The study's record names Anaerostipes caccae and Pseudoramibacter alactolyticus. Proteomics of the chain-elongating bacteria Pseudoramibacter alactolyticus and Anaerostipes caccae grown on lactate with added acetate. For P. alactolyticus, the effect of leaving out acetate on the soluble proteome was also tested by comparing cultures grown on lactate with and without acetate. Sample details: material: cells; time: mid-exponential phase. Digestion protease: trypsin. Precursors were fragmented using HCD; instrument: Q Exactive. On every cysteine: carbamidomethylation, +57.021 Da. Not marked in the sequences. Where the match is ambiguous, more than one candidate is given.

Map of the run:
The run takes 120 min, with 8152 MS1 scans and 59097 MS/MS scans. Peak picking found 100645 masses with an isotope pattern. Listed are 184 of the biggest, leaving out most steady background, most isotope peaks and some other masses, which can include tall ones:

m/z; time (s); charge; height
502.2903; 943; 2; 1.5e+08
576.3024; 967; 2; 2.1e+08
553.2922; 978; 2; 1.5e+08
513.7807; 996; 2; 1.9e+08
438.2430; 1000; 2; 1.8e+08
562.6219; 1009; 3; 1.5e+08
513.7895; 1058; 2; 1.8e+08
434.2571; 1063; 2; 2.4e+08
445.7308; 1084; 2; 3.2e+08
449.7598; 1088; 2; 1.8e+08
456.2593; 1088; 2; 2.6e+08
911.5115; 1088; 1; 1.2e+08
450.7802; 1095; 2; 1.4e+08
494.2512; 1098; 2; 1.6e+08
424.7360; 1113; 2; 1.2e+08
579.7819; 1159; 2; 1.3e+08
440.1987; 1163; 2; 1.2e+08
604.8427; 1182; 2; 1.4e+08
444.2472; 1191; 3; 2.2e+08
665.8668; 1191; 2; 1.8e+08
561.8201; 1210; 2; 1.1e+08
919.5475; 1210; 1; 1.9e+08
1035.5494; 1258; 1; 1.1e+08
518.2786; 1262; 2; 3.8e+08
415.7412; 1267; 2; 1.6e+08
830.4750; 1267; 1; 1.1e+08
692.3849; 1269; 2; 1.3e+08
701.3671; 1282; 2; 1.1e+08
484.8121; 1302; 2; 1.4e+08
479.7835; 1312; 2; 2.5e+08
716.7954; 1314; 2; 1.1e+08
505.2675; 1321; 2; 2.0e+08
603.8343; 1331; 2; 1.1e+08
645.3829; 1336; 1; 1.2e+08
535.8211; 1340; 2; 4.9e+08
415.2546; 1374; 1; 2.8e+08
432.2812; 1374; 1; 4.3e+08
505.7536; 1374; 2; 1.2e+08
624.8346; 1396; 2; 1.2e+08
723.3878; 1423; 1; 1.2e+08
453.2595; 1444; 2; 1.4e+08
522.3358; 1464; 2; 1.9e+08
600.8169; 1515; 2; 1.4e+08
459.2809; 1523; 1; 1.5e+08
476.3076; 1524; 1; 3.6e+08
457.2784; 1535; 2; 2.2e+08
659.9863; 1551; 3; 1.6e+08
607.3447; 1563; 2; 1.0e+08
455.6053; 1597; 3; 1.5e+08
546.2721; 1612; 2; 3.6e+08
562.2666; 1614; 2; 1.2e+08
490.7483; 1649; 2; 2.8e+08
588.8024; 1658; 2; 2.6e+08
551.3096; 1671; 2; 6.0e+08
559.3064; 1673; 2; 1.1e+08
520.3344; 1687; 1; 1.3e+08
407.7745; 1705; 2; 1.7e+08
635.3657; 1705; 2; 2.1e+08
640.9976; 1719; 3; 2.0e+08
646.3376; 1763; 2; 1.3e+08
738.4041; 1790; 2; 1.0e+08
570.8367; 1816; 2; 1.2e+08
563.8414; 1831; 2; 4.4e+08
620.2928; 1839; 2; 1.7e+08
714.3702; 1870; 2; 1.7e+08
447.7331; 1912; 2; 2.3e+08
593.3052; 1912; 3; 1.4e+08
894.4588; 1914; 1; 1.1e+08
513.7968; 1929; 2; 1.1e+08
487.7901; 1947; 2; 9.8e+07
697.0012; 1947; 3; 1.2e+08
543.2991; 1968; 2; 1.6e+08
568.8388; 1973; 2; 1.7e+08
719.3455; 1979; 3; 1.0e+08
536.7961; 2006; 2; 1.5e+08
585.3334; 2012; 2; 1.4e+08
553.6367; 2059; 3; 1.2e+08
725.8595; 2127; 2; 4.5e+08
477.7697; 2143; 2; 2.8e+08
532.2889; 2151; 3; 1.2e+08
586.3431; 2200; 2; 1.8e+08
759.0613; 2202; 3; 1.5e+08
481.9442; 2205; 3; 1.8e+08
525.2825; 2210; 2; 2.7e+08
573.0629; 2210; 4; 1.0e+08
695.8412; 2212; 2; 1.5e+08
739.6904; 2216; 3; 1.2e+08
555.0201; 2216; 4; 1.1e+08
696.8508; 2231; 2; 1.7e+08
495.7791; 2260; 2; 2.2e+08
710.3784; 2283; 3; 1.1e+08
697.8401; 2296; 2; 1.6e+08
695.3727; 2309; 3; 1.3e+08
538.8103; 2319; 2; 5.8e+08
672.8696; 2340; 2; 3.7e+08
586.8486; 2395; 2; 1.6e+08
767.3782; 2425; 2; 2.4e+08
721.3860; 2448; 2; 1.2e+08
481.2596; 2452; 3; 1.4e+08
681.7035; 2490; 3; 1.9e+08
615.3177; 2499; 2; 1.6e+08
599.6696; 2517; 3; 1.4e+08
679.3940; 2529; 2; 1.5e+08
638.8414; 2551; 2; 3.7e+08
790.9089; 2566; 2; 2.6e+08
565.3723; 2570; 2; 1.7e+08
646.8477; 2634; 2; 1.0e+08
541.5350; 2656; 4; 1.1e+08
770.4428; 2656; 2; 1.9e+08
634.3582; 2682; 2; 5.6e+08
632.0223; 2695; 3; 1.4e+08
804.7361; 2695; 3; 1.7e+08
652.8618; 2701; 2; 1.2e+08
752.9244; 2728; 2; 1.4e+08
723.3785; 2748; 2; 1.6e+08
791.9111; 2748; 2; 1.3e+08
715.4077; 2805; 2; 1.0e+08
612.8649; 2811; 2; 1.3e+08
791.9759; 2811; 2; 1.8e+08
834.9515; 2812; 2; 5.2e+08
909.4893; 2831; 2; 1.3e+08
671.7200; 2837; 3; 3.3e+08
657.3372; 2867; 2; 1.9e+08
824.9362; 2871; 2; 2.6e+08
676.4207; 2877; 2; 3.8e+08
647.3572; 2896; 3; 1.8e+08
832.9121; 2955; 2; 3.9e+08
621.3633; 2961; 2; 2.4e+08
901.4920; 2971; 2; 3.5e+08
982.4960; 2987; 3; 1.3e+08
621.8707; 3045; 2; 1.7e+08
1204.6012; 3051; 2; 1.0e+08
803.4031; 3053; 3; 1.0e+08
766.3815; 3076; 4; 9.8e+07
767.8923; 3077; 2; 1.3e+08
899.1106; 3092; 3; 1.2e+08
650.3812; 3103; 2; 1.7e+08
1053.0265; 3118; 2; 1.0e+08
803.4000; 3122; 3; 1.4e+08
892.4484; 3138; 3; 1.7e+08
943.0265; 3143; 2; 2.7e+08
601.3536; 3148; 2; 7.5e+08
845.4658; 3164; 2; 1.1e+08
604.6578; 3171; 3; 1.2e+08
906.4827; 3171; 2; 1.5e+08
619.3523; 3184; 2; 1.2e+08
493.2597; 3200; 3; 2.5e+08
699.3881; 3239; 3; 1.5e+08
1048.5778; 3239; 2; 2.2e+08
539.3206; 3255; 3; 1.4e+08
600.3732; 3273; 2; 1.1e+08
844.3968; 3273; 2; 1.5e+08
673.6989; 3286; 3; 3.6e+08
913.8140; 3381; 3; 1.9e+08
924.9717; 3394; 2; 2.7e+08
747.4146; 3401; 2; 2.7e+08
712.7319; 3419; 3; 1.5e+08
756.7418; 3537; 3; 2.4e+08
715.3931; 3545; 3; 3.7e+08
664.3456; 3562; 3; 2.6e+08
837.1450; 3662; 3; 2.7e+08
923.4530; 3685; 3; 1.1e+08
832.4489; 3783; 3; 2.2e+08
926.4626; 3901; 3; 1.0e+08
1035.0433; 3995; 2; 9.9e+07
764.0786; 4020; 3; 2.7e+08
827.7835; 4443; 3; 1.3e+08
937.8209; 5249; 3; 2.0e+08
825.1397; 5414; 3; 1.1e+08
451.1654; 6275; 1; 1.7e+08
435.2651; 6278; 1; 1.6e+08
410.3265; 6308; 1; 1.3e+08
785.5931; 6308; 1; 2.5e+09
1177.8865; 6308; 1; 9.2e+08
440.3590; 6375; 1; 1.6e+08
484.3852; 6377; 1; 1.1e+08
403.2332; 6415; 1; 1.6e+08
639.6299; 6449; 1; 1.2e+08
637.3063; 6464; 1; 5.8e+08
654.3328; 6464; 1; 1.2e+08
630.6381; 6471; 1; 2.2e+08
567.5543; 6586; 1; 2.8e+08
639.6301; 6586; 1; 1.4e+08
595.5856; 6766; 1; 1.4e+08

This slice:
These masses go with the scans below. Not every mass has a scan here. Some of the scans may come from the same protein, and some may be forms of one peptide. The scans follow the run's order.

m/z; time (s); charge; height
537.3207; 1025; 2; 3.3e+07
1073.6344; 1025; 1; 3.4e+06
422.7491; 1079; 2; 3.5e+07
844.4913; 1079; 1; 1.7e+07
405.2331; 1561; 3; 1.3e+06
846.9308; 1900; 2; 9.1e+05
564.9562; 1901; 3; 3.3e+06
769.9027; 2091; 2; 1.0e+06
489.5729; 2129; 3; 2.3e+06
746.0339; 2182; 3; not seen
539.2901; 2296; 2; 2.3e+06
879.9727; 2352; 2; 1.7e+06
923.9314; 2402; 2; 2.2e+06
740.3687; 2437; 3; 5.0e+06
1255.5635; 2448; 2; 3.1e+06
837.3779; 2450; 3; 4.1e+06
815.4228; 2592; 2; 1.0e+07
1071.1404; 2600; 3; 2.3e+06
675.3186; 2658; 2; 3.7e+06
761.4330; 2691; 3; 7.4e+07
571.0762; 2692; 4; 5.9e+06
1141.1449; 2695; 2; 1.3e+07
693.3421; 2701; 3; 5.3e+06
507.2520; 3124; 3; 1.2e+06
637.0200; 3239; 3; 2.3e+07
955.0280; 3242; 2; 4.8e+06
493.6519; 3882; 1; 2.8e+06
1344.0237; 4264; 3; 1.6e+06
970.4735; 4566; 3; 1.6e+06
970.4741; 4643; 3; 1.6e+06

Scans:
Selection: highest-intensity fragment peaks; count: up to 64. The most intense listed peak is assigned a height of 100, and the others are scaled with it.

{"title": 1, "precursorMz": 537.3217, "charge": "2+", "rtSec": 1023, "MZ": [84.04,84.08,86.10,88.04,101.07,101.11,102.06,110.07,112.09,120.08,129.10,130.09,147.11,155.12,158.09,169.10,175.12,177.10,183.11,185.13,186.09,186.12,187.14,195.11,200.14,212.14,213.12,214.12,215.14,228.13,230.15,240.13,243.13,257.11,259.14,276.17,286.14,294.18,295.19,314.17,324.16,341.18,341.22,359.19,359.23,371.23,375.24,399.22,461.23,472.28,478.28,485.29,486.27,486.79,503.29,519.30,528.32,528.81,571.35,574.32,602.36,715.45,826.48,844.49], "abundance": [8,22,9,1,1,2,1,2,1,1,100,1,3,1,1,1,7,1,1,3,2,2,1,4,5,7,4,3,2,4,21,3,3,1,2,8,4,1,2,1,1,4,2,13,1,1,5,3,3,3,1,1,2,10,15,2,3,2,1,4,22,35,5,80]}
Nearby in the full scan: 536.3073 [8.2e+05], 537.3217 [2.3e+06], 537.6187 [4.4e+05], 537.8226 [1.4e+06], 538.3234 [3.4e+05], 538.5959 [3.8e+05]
Identified fragments: E-H2O immonium = 84.04 | K-NH3 immonium = 84.08 | L/I immonium = 86.10 | Q immonium = 101.07 | K immonium = 101.11 | E immonium = 102.06 | R-NH3 immonium = 112.09 | y1-NH3 = 158.09 | y1 = 175.12 | VQ-CO internal = 200.14 | b2-H2O = 212.14 | b2-NH3 = 213.12 | EL-CO internal = 215.14 | VQ internal = 228.13 | b2 = 230.15 | EL internal = 243.13 | y2-NH3 = 259.14 | y2 = 276.17 | b3-H2O = 341.18 | LVQ internal = 341.22 | b3 = 359.19 | KEL internal = 371.23 | y3 = 375.24 | b4 = 472.28 | y8-NH3^2 = 478.28 | y4-H2O = 485.29 | y4-NH3 = 486.27 | y8^2 = 486.79 | y4 = 503.29 | precursor-H2O^2 = 528.32 | precursor-NH3^2 = 528.81 | b5 = 571.35 | y5 = 602.36 | y6 = 715.45 | y7-H2O = 826.48 | y7 = 844.49
Sequence: TKELVQVTR 99%

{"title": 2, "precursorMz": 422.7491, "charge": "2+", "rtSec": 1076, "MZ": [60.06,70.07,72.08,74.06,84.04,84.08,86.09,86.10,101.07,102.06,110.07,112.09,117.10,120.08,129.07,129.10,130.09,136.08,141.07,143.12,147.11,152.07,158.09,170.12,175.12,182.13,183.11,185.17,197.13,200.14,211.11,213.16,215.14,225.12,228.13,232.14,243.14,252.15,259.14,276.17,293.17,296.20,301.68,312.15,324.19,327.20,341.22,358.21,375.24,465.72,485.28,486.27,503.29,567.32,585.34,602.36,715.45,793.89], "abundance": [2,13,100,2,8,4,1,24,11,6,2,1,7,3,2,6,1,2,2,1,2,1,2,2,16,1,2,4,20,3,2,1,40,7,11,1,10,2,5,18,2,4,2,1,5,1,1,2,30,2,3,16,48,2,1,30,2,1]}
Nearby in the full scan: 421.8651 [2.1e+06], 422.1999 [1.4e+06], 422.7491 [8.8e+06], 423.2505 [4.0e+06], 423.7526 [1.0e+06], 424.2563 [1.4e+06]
Relative to scan 1, this peptide measures about 229.15 Da lighter. Shared peaks include scan 1's y1, y2, y3, y4, y5 and y6. Shifted by that mass: scan 1's b4 to 243.14 (b2 here).
Identified fragments: V immonium = 72.08 | T immonium = 74.06 | E-H2O immonium = 84.04 | L/I immonium = 86.10 | Q immonium = 101.07 | a1 = 102.06 | R-NH3 immonium = 112.09 | y1-NH3 = 158.09 | y1 = 175.12 | LV-CO internal = 185.17 | VQ-CO internal = 200.14 | LV internal = 213.16 | a2 = 215.14 | b2-H2O = 225.12 | VQ internal = 228.13 | b2 = 243.14 | y4^2 = 252.15 | y2-NH3 = 259.14 | y2 = 276.17 | y5-NH3^2 = 293.17 | y5^2 = 301.68 | b3-H2O = 324.19 | VQV internal = 327.20 | LVQ internal = 341.22 | y3-NH3 = 358.21 | y3 = 375.24 | y4-H2O = 485.28 | y4-NH3 = 486.27 | y4 = 503.29 | y5-NH3 = 585.34 | y5 = 602.36 | y6 = 715.45
Sequence: ELVQVTR 99%

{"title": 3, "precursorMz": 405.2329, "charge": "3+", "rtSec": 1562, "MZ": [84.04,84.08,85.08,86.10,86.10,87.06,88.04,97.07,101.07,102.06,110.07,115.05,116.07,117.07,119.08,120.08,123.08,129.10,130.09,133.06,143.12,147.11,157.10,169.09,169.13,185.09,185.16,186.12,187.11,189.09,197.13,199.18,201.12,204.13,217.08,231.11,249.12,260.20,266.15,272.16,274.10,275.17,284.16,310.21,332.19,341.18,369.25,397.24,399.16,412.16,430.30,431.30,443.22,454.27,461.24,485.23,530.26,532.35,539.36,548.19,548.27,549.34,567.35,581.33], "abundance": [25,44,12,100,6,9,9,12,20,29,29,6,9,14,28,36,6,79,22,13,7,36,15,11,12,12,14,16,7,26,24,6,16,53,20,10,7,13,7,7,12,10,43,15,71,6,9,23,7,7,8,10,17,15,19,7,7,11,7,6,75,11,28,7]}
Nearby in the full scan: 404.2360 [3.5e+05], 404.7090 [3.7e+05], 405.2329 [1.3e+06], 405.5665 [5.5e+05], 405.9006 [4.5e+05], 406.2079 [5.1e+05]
Identified fragments: E-H2O immonium = 84.04 | K-NH3 immonium = 84.08 | L/I immonium = 86.10 | E immonium = 102.06 | y1-H2O = 129.10 | y1-NH3 = 130.09 | y1 = 147.11 | a2 = 157.10 | PV-CO internal = 169.13 | b2 = 185.09 | y2-H2O = 186.12 | y2-NH3 = 187.11 | SE-CO internal = 189.09 | PV internal = 197.13 | y2 = 204.13 | SE internal = 217.08 | b3-H2O = 266.15 | SEG internal = 274.10 | y3 = 275.17 | b3 = 284.16 | PVI internal = 310.21 | y4 = 332.19 | a4 = 369.25 | b4 = 397.24 | y5-H2O = 443.22 | y5 = 461.24 | y6-H2O = 530.26 | a6 = 539.36 | y6 = 548.27 | b6-H2O = 549.34 | b6 = 567.35
Sequence: SPVILGVSEGAGK 99%

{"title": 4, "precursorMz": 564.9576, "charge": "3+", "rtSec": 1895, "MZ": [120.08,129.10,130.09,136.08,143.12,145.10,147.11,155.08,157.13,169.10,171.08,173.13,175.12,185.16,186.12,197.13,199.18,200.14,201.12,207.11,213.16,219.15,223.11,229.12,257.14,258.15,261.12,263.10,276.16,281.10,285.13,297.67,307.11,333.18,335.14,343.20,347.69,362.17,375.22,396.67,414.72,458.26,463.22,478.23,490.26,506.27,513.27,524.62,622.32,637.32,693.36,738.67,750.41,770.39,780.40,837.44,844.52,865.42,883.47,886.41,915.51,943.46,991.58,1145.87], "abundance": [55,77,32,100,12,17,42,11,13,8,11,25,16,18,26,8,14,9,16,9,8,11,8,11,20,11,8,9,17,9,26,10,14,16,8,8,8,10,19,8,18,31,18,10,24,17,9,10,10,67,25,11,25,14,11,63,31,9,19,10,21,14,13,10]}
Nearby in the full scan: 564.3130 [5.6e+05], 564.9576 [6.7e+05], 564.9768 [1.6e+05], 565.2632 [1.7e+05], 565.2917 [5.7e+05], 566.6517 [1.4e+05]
Identified fragments: F immonium = 120.08 | y1-H2O = 129.10 | y1-NH3 = 130.09 | Y immonium = 136.08 | y1 = 147.11 | SI-CO internal = 173.13 | SI internal = 201.12 | VE internal = 229.12 | y2-H2O = 258.15 | FD internal = 263.10 | y2 = 276.16 | FDV internal = 362.17 | y3 = 375.22 | b8-H2O^2 = 463.22 | KDYA internal = 478.23 | y4 = 490.26 | b5 = 622.32 | y5 = 637.32 | b6 = 693.36 | y6 = 750.41 | y7 = 837.44 | b8 = 943.46
Sequence: SKKDYAYSIFDVEK 99%

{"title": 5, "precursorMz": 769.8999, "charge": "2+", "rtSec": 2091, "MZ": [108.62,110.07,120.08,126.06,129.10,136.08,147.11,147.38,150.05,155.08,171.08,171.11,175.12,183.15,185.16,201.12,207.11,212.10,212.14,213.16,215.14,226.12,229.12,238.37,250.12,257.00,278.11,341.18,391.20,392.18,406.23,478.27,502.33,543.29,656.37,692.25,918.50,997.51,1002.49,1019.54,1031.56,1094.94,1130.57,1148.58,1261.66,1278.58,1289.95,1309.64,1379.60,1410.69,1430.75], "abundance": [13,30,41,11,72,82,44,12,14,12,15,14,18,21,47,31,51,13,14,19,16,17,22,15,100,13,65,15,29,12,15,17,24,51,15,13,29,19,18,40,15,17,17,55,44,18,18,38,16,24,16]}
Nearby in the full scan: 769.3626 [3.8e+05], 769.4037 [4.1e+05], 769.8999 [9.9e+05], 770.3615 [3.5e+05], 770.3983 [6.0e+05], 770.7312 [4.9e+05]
Identified fragments: H immonium = 110.07 | y1-H2O = 129.10 | Y immonium = 136.08 | y1 = 147.11 | VI-CO internal = 185.16 | VI internal = 213.16 | a2 = 250.12 | b2 = 278.11 | b3 = 391.20 | y4 = 406.23 | y5 = 543.29 | y6 = 656.37 | y8 = 918.50 | y9 = 1019.54 | y10-H2O = 1130.57 | y10 = 1148.58 | y11 = 1261.66
Sequence: NYIETYVIHSATK 99%

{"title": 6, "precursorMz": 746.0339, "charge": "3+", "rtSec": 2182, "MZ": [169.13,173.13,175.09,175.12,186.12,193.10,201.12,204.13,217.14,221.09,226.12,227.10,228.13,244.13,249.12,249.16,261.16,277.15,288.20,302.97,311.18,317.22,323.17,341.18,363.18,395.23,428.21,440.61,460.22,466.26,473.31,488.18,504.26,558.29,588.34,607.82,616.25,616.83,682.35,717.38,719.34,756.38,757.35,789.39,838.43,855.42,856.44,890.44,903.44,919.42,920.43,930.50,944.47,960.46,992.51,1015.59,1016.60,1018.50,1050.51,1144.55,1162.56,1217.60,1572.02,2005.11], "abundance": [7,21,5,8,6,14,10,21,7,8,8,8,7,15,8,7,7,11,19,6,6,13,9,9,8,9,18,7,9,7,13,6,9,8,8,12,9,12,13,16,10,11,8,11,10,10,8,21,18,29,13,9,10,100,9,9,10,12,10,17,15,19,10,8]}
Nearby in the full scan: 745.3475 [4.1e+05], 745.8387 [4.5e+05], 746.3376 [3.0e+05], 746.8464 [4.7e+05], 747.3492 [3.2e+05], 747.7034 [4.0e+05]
Identified fragments: b2 = 186.12 | y2 = 204.13 | b3-NH3 = 226.12 | IGG internal = 228.13 | VGS internal = 244.13 | y3 = 317.22 | b9^2 = 460.22 | y5 = 473.31 | y6 = 588.34 | y7 = 717.38 | b7 = 719.34 | b9-CH4SO = 855.42 | y9 = 903.44 | b9 = 919.42 | y10 = 960.46 | b10 = 1018.50 | b12-H2O = 1144.55 | b12 = 1162.56 | y13 = 1217.60
Sequence: GKGM[+15.9949]SIEAEVGSIGGEEDGVIGK selected as M+1 99%

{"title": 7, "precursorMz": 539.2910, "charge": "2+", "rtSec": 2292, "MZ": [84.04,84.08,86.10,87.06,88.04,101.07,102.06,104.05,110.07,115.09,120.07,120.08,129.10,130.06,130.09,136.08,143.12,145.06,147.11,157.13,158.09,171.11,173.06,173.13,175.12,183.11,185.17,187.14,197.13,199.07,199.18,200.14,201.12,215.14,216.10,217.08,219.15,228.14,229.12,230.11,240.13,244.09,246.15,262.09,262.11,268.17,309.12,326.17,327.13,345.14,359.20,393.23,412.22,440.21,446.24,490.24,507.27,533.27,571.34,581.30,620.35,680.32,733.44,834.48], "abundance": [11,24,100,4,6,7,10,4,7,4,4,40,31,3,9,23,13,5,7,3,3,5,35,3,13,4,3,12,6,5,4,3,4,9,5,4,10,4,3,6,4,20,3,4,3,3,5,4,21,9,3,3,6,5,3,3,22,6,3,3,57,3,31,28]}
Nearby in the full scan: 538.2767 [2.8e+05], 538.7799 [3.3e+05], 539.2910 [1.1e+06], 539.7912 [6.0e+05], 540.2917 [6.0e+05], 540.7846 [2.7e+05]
Identified fragments: L/I immonium = 86.10 | N immonium = 87.06 | a1 = 88.04 | F immonium = 120.08 | a2 = 145.06 | y1-NH3 = 158.09 | b2 = 173.06 | y1 = 175.12 | TI-CO internal = 187.14 | TI-H2O internal = 197.13 | LN-CO internal = 200.14 | TI internal = 215.14 | a3 = 216.10 | LN internal = 228.14 | GAT internal = 230.11 | b3 = 244.09 | y2 = 246.15 | b4-H2O = 327.13 | b4 = 345.14 | y3 = 393.23 | b5-H2O = 440.21 | y4-NH3 = 490.24 | y4 = 507.27 | y5 = 620.35 | y6 = 733.44 | y7 = 834.48
Sequence: DGATILNFAR 99%

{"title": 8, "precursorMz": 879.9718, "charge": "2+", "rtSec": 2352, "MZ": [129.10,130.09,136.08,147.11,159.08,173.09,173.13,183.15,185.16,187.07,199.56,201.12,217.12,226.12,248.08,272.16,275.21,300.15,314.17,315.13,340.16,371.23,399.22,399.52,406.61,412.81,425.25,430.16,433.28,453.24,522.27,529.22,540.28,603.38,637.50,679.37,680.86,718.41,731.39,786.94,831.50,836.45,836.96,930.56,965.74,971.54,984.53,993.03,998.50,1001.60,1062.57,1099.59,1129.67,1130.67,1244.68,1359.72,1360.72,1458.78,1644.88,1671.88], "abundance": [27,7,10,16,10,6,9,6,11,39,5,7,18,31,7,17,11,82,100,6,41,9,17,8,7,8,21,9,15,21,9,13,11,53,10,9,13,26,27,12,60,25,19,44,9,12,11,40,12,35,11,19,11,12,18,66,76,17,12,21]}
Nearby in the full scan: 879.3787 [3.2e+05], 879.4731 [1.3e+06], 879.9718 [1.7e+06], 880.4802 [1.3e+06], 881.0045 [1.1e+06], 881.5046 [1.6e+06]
Identified fragments: y1-H2O = 129.10 | y1-NH3 = 130.09 | y1 = 147.11 | a2 = 159.08 | b2 = 187.07 | a3 = 272.16 | y2 = 275.21 | b3 = 300.15 | DQA internal = 315.13 | a4 = 371.23 | b4 = 399.22 | y4 = 433.28 | y6 = 603.38 | y7 = 718.41 | y8 = 831.50 | y9 = 930.56 | y10 = 1001.60 | y11 = 1129.67 | y11 M+1 = 1130.67 | y12 = 1244.68 | y13 = 1359.72 | y13 M+1 = 1360.72 | y14 = 1458.78
Sequence: GELVDDQAVLDGLASKK selected as M+1 99%

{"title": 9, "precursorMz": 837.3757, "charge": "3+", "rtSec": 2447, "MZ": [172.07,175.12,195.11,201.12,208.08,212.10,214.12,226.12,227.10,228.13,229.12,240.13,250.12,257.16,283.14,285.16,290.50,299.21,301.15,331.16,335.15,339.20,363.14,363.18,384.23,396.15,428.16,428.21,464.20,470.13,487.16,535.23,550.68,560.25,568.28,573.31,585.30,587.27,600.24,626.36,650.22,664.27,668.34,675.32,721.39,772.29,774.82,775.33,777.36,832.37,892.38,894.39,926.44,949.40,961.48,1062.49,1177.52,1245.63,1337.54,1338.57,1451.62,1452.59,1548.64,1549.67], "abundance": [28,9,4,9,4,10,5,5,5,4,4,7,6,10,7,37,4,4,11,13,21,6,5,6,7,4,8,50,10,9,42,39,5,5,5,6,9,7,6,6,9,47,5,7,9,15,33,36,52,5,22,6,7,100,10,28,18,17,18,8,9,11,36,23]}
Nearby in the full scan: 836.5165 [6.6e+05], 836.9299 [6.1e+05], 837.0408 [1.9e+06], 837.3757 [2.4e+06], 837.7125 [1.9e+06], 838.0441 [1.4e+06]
Identified fragments: b2 = 172.07 | y1 = 175.12 | DL-CO internal = 201.12 | PN internal = 212.10 | VN internal = 214.12 | NI internal = 228.13 | DL internal = 229.12 | a3 = 257.16 | VNS-H2O internal = 283.14 | b3 = 285.16 | VNS internal = 301.15 | y2 = 335.15 | b4 = 384.23 | PNCD internal = 487.16 | y4 = 535.23 | b6-NH3 = 568.28 | b6 = 585.30 | PNCDL internal = 600.24 | y5 = 664.27 | y13^2 = 774.82 | y13^2 M+1 = 775.33 | y6 = 777.36 | y7 = 892.38 | y8 = 949.40 | b9 = 961.48 | y9 = 1062.49 | y10 = 1177.52 | y11 = 1337.54 | y13 = 1548.64
Sequence: GNIVNSVNYPNCDLGDIEAECR selected as M+1 98%

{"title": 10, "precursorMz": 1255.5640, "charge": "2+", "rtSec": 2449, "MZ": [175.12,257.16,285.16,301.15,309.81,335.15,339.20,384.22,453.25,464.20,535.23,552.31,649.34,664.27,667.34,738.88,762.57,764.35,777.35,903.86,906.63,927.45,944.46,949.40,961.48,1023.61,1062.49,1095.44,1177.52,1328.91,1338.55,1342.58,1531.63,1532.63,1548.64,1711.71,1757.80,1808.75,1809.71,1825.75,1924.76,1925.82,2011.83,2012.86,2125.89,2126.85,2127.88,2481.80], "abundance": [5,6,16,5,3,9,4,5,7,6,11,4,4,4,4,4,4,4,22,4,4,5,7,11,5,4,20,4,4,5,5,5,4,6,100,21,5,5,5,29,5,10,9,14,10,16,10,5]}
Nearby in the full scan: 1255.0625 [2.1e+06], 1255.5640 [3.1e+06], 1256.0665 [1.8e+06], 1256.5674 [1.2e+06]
Identified fragments: y1 = 175.12 | a3 = 257.16 | b3 = 285.16 | VNS internal = 301.15 | y2 = 335.15 | b4 = 384.22 | y4 = 535.23 | y5 = 664.27 | b7-NH3 = 667.34 | y6 = 777.35 | b9-NH3 = 944.46 | y8 = 949.40 | b9 = 961.48 | y9 = 1062.49 | y10 = 1177.52 | y13-NH3 = 1531.63 | y13-NH3 M+1 = 1532.63 | y13 = 1548.64 | y14 = 1711.71 | y15 = 1825.75 | y17 = 2011.83 | y18 = 2125.89
Sequence: GNIVNSVNYPNCDLGDIEAECR selected as M+1 99%

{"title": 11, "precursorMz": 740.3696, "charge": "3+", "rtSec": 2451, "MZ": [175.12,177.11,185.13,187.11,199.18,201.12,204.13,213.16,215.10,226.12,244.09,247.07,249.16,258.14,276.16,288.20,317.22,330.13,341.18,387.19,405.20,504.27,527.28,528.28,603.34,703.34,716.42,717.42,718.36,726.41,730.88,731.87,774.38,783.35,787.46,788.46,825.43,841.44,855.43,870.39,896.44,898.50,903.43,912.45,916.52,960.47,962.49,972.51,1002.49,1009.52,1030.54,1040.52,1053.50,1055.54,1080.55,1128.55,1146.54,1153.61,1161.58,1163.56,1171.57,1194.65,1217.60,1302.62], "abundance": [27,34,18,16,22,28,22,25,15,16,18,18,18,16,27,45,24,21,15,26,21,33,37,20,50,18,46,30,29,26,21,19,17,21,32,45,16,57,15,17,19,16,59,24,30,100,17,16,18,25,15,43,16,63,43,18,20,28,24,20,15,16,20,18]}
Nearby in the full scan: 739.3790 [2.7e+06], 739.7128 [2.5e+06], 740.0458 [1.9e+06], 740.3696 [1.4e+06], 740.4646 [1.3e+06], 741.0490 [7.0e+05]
Identified fragments: y2-NH3 = 187.11 | y2 = 204.13 | b3-NH3 = 226.12 | GGE internal = 244.09 | GSI internal = 258.14 | y3 = 317.22 | EAE internal = 330.13 | y11-H2O^2 = 528.28 | b7 = 703.34 | b8 = 774.38 | b9 = 903.43 | y10 = 960.47 | b10 = 1002.49 | y11-H2O = 1055.54 | b12-H2O = 1128.55 | b12 = 1146.54 | y13 = 1217.60
Sequence: GKGMSIEAEVGSIGGEEDGVIGK 90%
Likely co-fragmented peptide: KAINEGLDVDMDQAIVVEEK, 3+, precursor 739.38. Ions: y2 = 276.16 | y3 = 405.20 | y4 = 504.27 | y5 = 603.34 | y6 = 716.42 | b7 = 726.41 | y7 = 787.46 | b8 = 841.44 | y9 = 1030.54 | y10 = 1161.58

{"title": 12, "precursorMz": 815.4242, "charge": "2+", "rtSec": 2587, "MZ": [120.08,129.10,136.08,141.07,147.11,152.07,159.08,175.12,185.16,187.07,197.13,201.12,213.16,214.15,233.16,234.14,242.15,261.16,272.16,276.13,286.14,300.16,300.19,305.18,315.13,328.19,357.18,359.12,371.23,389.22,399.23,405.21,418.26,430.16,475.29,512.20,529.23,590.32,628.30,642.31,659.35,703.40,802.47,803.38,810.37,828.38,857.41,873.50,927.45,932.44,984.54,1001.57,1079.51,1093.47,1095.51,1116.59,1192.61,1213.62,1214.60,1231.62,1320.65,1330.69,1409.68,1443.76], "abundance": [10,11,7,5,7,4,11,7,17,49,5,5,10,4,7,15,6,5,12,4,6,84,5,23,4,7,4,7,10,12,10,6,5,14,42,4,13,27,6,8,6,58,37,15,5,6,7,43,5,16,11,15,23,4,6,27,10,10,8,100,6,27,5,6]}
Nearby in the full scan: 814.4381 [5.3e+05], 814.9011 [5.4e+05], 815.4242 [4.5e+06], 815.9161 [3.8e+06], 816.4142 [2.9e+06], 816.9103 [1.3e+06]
Identified fragments: y1-H2O = 129.10 | y1 = 147.11 | a2 = 159.08 | LV-CO internal = 185.16 | b2 = 187.07 | LV internal = 213.16 | y2 = 234.14 | GLA internal = 242.15 | a3 = 272.16 | LDG internal = 286.14 | b3 = 300.16 | y3 = 305.18 | DQA internal = 315.13 | LVD internal = 328.19 | DGLA internal = 357.18 | DDQ internal = 359.12 | a4 = 371.23 | b4 = 399.23 | y4 = 418.26 | DDQA internal = 430.16 | y5 = 475.29 | y6 = 590.32 | y7 = 703.40 | y8 = 802.47 | b8-H2O = 810.37 | b8 = 828.38 | y9 = 873.50 | b9 = 927.45 | y10-NH3 = 984.54 | y10 = 1001.57 | y11 = 1116.59 | y12-NH3 = 1214.60 | y12 = 1231.62 | y13 = 1330.69 | y14 = 1443.76
Sequence: GELVDDQAVLDGLASK 99%

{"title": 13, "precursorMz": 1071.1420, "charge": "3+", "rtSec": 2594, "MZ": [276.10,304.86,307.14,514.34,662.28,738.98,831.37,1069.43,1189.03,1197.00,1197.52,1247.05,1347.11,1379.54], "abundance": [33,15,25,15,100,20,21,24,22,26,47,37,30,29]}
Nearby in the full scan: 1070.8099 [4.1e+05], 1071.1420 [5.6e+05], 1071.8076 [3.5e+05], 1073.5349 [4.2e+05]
Identified fragments: b3 = 276.10 | y2 = 307.14 | y5 = 662.28 | y23^2 = 1197.00 | y12 = 1379.54
Sequence: GMSIEAEVGSIGGEEDGVIGKGECADPEECK selected as M+2 60%

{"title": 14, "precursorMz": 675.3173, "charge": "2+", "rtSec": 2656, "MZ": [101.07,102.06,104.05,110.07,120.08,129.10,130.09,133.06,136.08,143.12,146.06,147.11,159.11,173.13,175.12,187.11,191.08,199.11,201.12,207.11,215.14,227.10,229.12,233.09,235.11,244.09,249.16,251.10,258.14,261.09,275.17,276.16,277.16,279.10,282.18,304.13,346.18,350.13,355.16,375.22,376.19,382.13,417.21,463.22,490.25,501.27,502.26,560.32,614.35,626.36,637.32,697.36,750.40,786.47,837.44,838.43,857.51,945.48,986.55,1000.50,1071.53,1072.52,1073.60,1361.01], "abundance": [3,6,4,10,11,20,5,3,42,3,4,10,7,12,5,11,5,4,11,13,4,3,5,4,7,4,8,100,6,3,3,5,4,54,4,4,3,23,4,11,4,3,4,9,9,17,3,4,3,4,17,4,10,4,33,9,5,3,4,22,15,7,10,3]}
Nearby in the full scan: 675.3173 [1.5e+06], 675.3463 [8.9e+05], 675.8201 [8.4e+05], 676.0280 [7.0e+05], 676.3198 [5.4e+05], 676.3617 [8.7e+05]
Relative to scan 4, the neutral mass is about 343.23 Da lighter. The peaks in common include that scan's y1, y2, y3, y4, y5, y6 and y7. Moved by the same mass: scan 4's b5 to 279.10 (b2 here), b6 to 350.13 (b3 here).
Identified fragments: E immonium = 102.06 | F immonium = 120.08 | y1-H2O = 129.10 | y1-NH3 = 130.09 | Y immonium = 136.08 | y1 = 147.11 | SI-CO internal = 173.13 | SI internal = 201.12 | YA-CO internal = 207.11 | VE internal = 229.12 | YA internal = 235.11 | a2 = 251.10 | y2-H2O = 258.14 | b2-H2O = 261.09 | y2 = 276.16 | b2 = 279.10 | b3 = 350.13 | y3 = 375.22 | IFD internal = 376.19 | SIFD internal = 463.22 | y4 = 490.25 | y5 = 637.32 | y6 = 750.40 | y7 = 837.44 | y8 = 1000.50 | y9 = 1071.53
Sequence: DYAYSIFDVEK 99%

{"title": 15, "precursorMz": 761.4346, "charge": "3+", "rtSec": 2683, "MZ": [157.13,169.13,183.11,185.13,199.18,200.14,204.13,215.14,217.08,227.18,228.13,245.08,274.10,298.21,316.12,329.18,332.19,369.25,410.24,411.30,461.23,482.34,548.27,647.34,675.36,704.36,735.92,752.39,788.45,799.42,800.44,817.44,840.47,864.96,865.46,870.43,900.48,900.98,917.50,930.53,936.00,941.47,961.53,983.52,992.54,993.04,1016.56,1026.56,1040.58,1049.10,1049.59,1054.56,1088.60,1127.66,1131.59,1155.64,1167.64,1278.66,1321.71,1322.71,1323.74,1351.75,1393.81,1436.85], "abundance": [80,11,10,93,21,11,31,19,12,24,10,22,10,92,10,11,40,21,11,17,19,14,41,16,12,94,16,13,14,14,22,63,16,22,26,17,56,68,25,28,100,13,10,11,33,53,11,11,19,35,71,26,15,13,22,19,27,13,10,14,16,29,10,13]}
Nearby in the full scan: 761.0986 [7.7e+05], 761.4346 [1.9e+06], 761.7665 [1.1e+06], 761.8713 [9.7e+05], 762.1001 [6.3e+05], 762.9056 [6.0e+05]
Identified fragments: a2 = 157.13 | b2 = 185.13 | IL-CO internal = 199.18 | y2 = 204.13 | SE internal = 217.08 | IL internal = 227.18 | SEG internal = 274.10 | b3 = 298.21 | y4 = 332.19 | LLAA internal = 369.25 | b4 = 411.30 | y5 = 461.23 | b5 = 482.34 | y6 = 548.27 | y7 = 647.34 | y8 = 704.36 | y15^2 = 735.92 | y16^2 = 800.44 | y9 = 817.44 | y17^2 = 864.96 | y17^2 M+1 = 865.46 | y18^2 = 900.48 | y18^2 M+1 = 900.98 | y10 = 930.53 | y19^2 = 936.00 | y20^2 = 992.54 | y20^2 M+1 = 993.04 | y21-NH3^2 = 1040.58 | y21^2 = 1049.10 | b11 = 1155.64 | b13 = 1351.75
Sequence: AILLAAEETRSPVILGVSEGAGK selected as M+1 99%

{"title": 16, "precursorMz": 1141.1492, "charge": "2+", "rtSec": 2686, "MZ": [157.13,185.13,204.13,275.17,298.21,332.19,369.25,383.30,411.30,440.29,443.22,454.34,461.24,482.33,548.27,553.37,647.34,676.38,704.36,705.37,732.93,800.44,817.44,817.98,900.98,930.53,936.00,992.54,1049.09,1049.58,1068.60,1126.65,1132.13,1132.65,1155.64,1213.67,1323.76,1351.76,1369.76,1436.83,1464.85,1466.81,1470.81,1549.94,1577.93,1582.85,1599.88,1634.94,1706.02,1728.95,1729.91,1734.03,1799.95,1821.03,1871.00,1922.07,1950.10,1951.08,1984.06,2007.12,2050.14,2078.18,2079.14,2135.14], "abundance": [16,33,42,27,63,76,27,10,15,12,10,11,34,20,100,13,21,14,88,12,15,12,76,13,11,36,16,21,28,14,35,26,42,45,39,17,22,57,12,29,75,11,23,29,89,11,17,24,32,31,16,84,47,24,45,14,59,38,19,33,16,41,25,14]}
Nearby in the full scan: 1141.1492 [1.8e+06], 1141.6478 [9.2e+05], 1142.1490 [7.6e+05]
Relative to scan 3, this peptide measures about 1067.61 Da heavier. Recurring here: scan 3's y2, y3, y4, y5 and y6. Moved by the same mass: that scan's b3 to 1351.76 (b13 here), b4 to 1464.85 (b14 here), b6 to 1634.94 (b16 here).
Identified fragments: a2 = 157.13 | b2 = 185.13 | y2 = 204.13 | y3 = 275.17 | b3 = 298.21 | y4 = 332.19 | LLAA internal = 369.25 | a4 = 383.30 | b4 = 411.30 | y5-H2O = 443.22 | a5 = 454.34 | y5 = 461.24 | b5 = 482.33 | y6 = 548.27 | b6 = 553.37 | y7 = 647.34 | b13^2 = 676.38 | y8 = 704.36 | b14^2 = 732.93 | y16^2 = 800.44 | y9 = 817.44 | b16^2 = 817.98 | y10 = 930.53 | y19^2 = 936.00 | y20^2 = 992.54 | y21^2 = 1049.09 | b10 = 1068.60 | y12 = 1126.65 | precursor-H2O^2 = 1132.13 | precursor-NH3^2 = 1132.65 | b11 = 1155.64 | y13 = 1213.67 | b13 = 1351.76 | y14 = 1369.76 | b14 = 1464.85 | y15 = 1470.81 | a15 = 1549.94 | b15 = 1577.93 | y16-NH3 = 1582.85 | y16 = 1599.88 | b16 = 1634.94 | a17 = 1706.02 | b17 = 1734.03 | y18 = 1799.95 | b18 = 1821.03 | y19 = 1871.00 | b19 = 1950.10 | y20 = 1984.06 | b20 = 2007.12 | b21 = 2078.18 | y21-H2O = 2079.14 | b22 = 2135.14
Sequence: AILLAAEETRSPVILGVSEGAGK 99%

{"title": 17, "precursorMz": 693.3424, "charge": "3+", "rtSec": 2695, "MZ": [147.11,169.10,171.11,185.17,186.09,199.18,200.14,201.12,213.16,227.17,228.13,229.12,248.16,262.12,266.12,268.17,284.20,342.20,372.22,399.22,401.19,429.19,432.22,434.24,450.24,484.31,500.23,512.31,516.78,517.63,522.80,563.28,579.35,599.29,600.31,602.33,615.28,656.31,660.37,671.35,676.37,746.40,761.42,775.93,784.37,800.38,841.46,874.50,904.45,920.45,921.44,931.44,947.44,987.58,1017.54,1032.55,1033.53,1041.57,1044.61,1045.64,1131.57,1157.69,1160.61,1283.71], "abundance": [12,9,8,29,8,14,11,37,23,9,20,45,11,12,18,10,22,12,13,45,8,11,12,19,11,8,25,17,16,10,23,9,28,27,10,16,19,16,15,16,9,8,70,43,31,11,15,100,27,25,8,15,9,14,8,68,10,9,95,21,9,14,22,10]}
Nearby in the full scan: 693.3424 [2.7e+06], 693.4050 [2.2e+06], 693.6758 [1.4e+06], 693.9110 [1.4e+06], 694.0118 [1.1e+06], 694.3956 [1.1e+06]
Identified fragments: nothing assigned
Sequence: no peptide assigned

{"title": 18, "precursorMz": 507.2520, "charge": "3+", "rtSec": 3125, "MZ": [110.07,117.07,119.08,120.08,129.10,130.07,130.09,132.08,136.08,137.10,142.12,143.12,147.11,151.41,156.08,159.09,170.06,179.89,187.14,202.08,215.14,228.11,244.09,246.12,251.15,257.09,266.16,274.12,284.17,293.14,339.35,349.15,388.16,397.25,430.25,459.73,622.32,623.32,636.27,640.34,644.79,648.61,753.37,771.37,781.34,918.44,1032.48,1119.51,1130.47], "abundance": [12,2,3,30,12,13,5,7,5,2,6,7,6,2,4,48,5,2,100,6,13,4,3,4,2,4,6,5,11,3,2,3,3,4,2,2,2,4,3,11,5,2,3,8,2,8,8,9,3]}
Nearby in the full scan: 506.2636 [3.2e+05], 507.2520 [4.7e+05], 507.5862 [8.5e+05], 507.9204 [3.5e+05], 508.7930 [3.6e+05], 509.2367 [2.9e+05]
Identified fragments: H immonium = 110.07 | F immonium = 120.08 | y1-H2O = 129.10 | y1-NH3 = 130.09 | y1 = 147.11 | W immonium = 159.09 | a2 = 187.14 | SN internal = 202.08 | b2 = 215.14 | NE internal = 244.09 | WS-CO internal = 246.12 | LH internal = 251.15 | y2-H2O = 266.16 | WS internal = 274.12 | y2 = 284.17 | SNF internal = 349.15 | WSN internal = 388.16 | y3 = 397.25 | y7^2 = 459.73 | y5-NH3 = 623.32 | y5 = 640.34 | y10-NH3^2 = 644.79 | y6-H2O = 753.37 | y6 = 771.37 | y7 = 918.44 | y8 = 1032.48 | y9 = 1119.51
Sequence: TIWSNFMNELHK 99%

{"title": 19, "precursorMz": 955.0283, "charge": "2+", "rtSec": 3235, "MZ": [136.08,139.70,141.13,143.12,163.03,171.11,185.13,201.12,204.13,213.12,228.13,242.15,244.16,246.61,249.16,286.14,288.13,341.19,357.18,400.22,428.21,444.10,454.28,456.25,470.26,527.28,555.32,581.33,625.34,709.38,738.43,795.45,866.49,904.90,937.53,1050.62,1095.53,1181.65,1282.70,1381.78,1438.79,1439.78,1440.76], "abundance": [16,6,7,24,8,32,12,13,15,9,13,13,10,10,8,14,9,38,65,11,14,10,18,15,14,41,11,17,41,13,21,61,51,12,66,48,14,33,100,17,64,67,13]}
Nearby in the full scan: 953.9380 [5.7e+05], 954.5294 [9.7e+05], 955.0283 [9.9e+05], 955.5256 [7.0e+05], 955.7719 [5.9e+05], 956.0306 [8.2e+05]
Identified fragments: a2 = 143.12 | b2 = 171.11 | LA internal = 185.13 | VT internal = 201.12 | y2 = 204.13 | NI internal = 228.13 | b3 = 242.15 | VAD internal = 286.14 | y3 = 341.19 | b4 = 357.18 | y4 = 454.28 | b5 = 470.26 | b6 = 527.28 | y6 = 625.34 | b8-H2O = 709.38 | y7 = 738.43 | y8 = 795.45 | y9 = 866.49 | y10 = 937.53 | y11 = 1050.62 | y12 = 1181.65 | y13 = 1282.70 | y14 = 1381.78 | y15 = 1438.79 | y15 M+1 = 1439.78
Sequence: AVADLGVTMLAAGIGNIHGK selected as M+1 99%

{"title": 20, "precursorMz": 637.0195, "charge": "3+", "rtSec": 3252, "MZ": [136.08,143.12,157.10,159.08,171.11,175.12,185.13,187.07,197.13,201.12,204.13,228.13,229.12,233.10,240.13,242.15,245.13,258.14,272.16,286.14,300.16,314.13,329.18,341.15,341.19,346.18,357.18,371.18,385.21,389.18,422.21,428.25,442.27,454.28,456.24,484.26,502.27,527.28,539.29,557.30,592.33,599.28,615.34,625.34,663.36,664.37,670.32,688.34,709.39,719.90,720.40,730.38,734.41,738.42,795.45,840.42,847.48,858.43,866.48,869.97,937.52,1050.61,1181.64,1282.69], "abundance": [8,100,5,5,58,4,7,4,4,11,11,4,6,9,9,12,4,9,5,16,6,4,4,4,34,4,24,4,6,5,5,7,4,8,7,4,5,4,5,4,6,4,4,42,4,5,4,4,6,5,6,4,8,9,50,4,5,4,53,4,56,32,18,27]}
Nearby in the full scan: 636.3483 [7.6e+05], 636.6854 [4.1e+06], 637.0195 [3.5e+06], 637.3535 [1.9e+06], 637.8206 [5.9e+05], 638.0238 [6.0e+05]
Identified fragments: a2 = 143.12 | GV internal = 157.10 | AD-CO internal = 159.08 | b2 = 171.11 | LA internal = 185.13 | AD internal = 187.07 | VT internal = 201.12 | y2 = 204.13 | NI internal = 228.13 | DL internal = 229.12 | TM internal = 233.10 | GVT-H2O internal = 240.13 | b3 = 242.15 | ML internal = 245.13 | GVT internal = 258.14 | VAD internal = 286.14 | ADL internal = 300.16 | a4 = 329.18 | y3 = 341.19 | TML internal = 346.18 | b4 = 357.18 | DLGV internal = 385.21 | GVTM internal = 389.18 | GNIH internal = 422.21 | y4 = 454.28 | b6 = 527.28 | y6 = 625.34 | b8-H2O = 709.39 | y15^2 = 719.90 | y15^2 M+1 = 720.40 | y7 = 738.42 | y8 = 795.45 | b9-H2O = 840.42 | b9 = 858.43 | y9 = 866.48 | y10 = 937.52 | y11 = 1050.61 | y12 = 1181.64 | y13 = 1282.69
Sequence: AVADLGVTMLAAGIGNIHGK selected as M+1 99%

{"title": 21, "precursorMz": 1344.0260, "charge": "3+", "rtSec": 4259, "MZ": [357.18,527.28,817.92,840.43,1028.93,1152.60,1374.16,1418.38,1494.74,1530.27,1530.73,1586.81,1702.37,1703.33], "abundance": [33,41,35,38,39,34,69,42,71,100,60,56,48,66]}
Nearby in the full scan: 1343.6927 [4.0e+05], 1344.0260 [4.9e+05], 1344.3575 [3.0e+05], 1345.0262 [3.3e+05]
Identified fragments: b4 = 357.18 | b6 = 527.28 | b9-H2O = 840.43 | y10 = 1152.60 | y24^2 = 1374.16 | y27^2 = 1494.74 | y28^2 = 1530.27 | y29^2 = 1586.81
Sequence: AVADLGVTMLAAGIGNIHGKYPENWEGLSFETLDAIQ[+0.9840]K 30% or AVADLGVTMLAAGIGNIHGKYPEN[+0.9840]WEGLSFETLDAIQK 15% or AVADLGVTMLAAGIGN[+0.9840]IHGKYPENWEGLSFETLDAIQK 10%

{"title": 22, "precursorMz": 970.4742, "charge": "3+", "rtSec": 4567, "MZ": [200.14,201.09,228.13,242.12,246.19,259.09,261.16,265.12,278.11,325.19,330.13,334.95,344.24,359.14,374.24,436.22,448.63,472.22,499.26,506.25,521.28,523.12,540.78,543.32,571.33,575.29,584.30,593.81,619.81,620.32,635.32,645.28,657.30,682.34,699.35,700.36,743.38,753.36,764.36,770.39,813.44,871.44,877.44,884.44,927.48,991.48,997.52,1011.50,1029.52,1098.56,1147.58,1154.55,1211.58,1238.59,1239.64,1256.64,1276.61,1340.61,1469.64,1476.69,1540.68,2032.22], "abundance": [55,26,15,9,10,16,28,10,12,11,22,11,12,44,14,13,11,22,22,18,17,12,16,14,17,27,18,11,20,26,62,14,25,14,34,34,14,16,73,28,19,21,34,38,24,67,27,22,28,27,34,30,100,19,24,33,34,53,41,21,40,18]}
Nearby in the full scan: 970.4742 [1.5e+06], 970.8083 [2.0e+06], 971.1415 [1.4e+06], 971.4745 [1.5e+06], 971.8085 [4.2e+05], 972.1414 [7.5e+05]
Identified fragments: a2 = 200.14 | AE internal = 201.09 | b2 = 228.13 | EE internal = 259.09 | y2 = 261.16 | b3 = 325.19 | AEE internal = 330.13 | PNM[+15.9949] internal = 359.14 | y3 = 374.24 | LPNM[+15.9949] internal = 472.22 | y4 = 521.28 | y5 = 635.32 | PNM[+15.9949]IGQ internal = 657.30 | b6 = 699.35 | y6-CH4SO = 700.36 | y6 = 764.36 | y7-CH4SO = 813.44 | y7 = 877.44 | b8 = 884.44 | y8 = 991.48 | b9 = 997.52 | b10 = 1098.56 | y10-CH4SO = 1147.58 | y9 = 1154.55 | y10 = 1211.58 | b12 = 1256.64 | y11 = 1340.61 | y12 = 1469.64 | y13 = 1540.68
Sequence: NLPNM[+15.9949]IGQLTSALAEEGYNIENM[+15.9949]LNK 99%

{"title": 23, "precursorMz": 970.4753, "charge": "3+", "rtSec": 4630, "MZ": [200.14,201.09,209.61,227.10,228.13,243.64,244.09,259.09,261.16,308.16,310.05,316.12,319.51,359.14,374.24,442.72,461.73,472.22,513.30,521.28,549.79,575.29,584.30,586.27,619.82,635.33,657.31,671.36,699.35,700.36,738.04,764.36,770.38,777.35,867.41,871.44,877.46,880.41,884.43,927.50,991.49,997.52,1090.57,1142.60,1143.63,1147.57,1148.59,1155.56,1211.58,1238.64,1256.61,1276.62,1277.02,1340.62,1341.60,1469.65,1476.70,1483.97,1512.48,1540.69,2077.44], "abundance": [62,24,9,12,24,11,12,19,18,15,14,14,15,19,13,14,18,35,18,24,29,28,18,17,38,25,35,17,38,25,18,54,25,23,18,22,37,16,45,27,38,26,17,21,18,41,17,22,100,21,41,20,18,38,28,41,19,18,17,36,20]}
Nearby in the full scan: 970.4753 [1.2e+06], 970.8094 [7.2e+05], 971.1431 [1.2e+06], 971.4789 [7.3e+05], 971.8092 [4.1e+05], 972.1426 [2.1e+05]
Same precursor as scan 22. Shared peaks include scan 22's y5, y6, y7, y8, y10, y11, y12 and y13.
Identified fragments: a2 = 200.14 | AE internal = 201.09 | b2 = 228.13 | EE internal = 259.09 | y2 = 261.16 | b3-NH3 = 308.16 | EEG internal = 316.12 | PNM[+15.9949] internal = 359.14 | y3 = 374.24 | LPNM[+15.9949] internal = 472.22 | y4 = 521.28 | b5 = 586.27 | y5 = 635.33 | b6 = 699.35 | y6-CH4SO = 700.36 | y6 = 764.36 | b8-NH3 = 867.41 | y7 = 877.46 | b8 = 884.43 | y8 = 991.49 | b9 = 997.52 | y10-CH4SO = 1147.57 | y10 = 1211.58 | b12-H2O = 1238.64 | b12 = 1256.61 | y11-CH4SO = 1276.62 | y11 = 1340.62 | y12 = 1469.65 | y13-CH4SO = 1476.70 | y13 = 1540.69
Sequence: NLPNM[+15.9949]IGQLTSALAEEGYNIENM[+15.9949]LNK 99%

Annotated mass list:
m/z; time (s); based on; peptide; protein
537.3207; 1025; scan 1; TKELVQVTR; fba
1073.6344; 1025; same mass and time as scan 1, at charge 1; TKELVQVTR; fba
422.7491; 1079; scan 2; ELVQVTR; fba
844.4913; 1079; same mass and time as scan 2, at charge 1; ELVQVTR; fba
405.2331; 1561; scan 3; SPVILGVSEGAGK; fba
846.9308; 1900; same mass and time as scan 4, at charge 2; SKKDYAYSIFDVEK; pdxB
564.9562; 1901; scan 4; SKKDYAYSIFDVEK; pdxB
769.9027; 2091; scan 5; NYIETYVIHSATK; Penicillin-binding protein 1A (B0MG67)
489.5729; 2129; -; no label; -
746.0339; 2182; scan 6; GKGM[+15.9949]SIEAEVGSIGGEEDGVIGK selected as M+1; fba
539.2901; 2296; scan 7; DGATILNFAR; pdxB
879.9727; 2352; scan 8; GELVDDQAVLDGLASKK selected as M+1; pdxB
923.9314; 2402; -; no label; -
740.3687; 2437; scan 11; GKGMSIEAEVGSIGGEEDGVIGK; fba
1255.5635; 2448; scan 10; GNIVNSVNYPNCDLGDIEAECR selected as M+1; pdxB
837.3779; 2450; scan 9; GNIVNSVNYPNCDLGDIEAECR selected as M+1; pdxB
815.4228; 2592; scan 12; GELVDDQAVLDGLASK; pdxB
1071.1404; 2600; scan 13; GMSIEAEVGSIGGEEDGVIGKGECADPEECK selected as M+2 (uncertain); fba, if the peptide is right
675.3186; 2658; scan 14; DYAYSIFDVEK; pdxB
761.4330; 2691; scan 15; AILLAAEETRSPVILGVSEGAGK selected as M+1; fba
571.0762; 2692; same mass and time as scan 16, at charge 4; AILLAAEETRSPVILGVSEGAGK; fba
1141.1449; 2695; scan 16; AILLAAEETRSPVILGVSEGAGK; fba
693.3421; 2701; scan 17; no label; -
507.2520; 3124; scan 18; TIWSNFMNELHK; Penicillin-binding protein 1A (B0MG67)
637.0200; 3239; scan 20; AVADLGVTMLAAGIGNIHGK selected as M+1; fba
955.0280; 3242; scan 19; AVADLGVTMLAAGIGNIHGK selected as M+1; fba
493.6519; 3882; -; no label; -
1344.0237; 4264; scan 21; AVADLGVTMLAAGIGNIHGKYPENWEGLSFETLDAIQ[+0.9840]K (only a guess); fba, if the peptide is right
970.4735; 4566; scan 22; NLPNM[+15.9949]IGQLTSALAEEGYNIENM[+15.9949]LNK; pdxB
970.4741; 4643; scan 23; NLPNM[+15.9949]IGQLTSALAEEGYNIENM[+15.9949]LNK; pdxB

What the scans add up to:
- Scans 1, 2, 3, 6, 11, 15, 16, 19 and 20: 6 peptides of Fructose-1,6-bisphosphate aldolase, class II (fba, B0MEJ1, Anaerostipes caccae). These scans cover residues 32-54, 118-149 and 160-179 of its 289 residues. Scans 13 and 21 may belong here too.
- Scans 4, 7, 8, 9, 10, 12, 14, 22 and 23: 7 peptides of D-3-phosphoglycerate dehydrogenase (pdxB, B0MCE6, Anaerostipes caccae). These scans cover residues 220-246, 297-318 and 325-364 of its 386 residues.
- Scans 5 and 18: 2 peptides of Penicillin-binding protein 1A (ANACAC_02577, B0MG67, Anaerostipes caccae). These scans cover residues 289-301 and 649-660 of its 741 residues.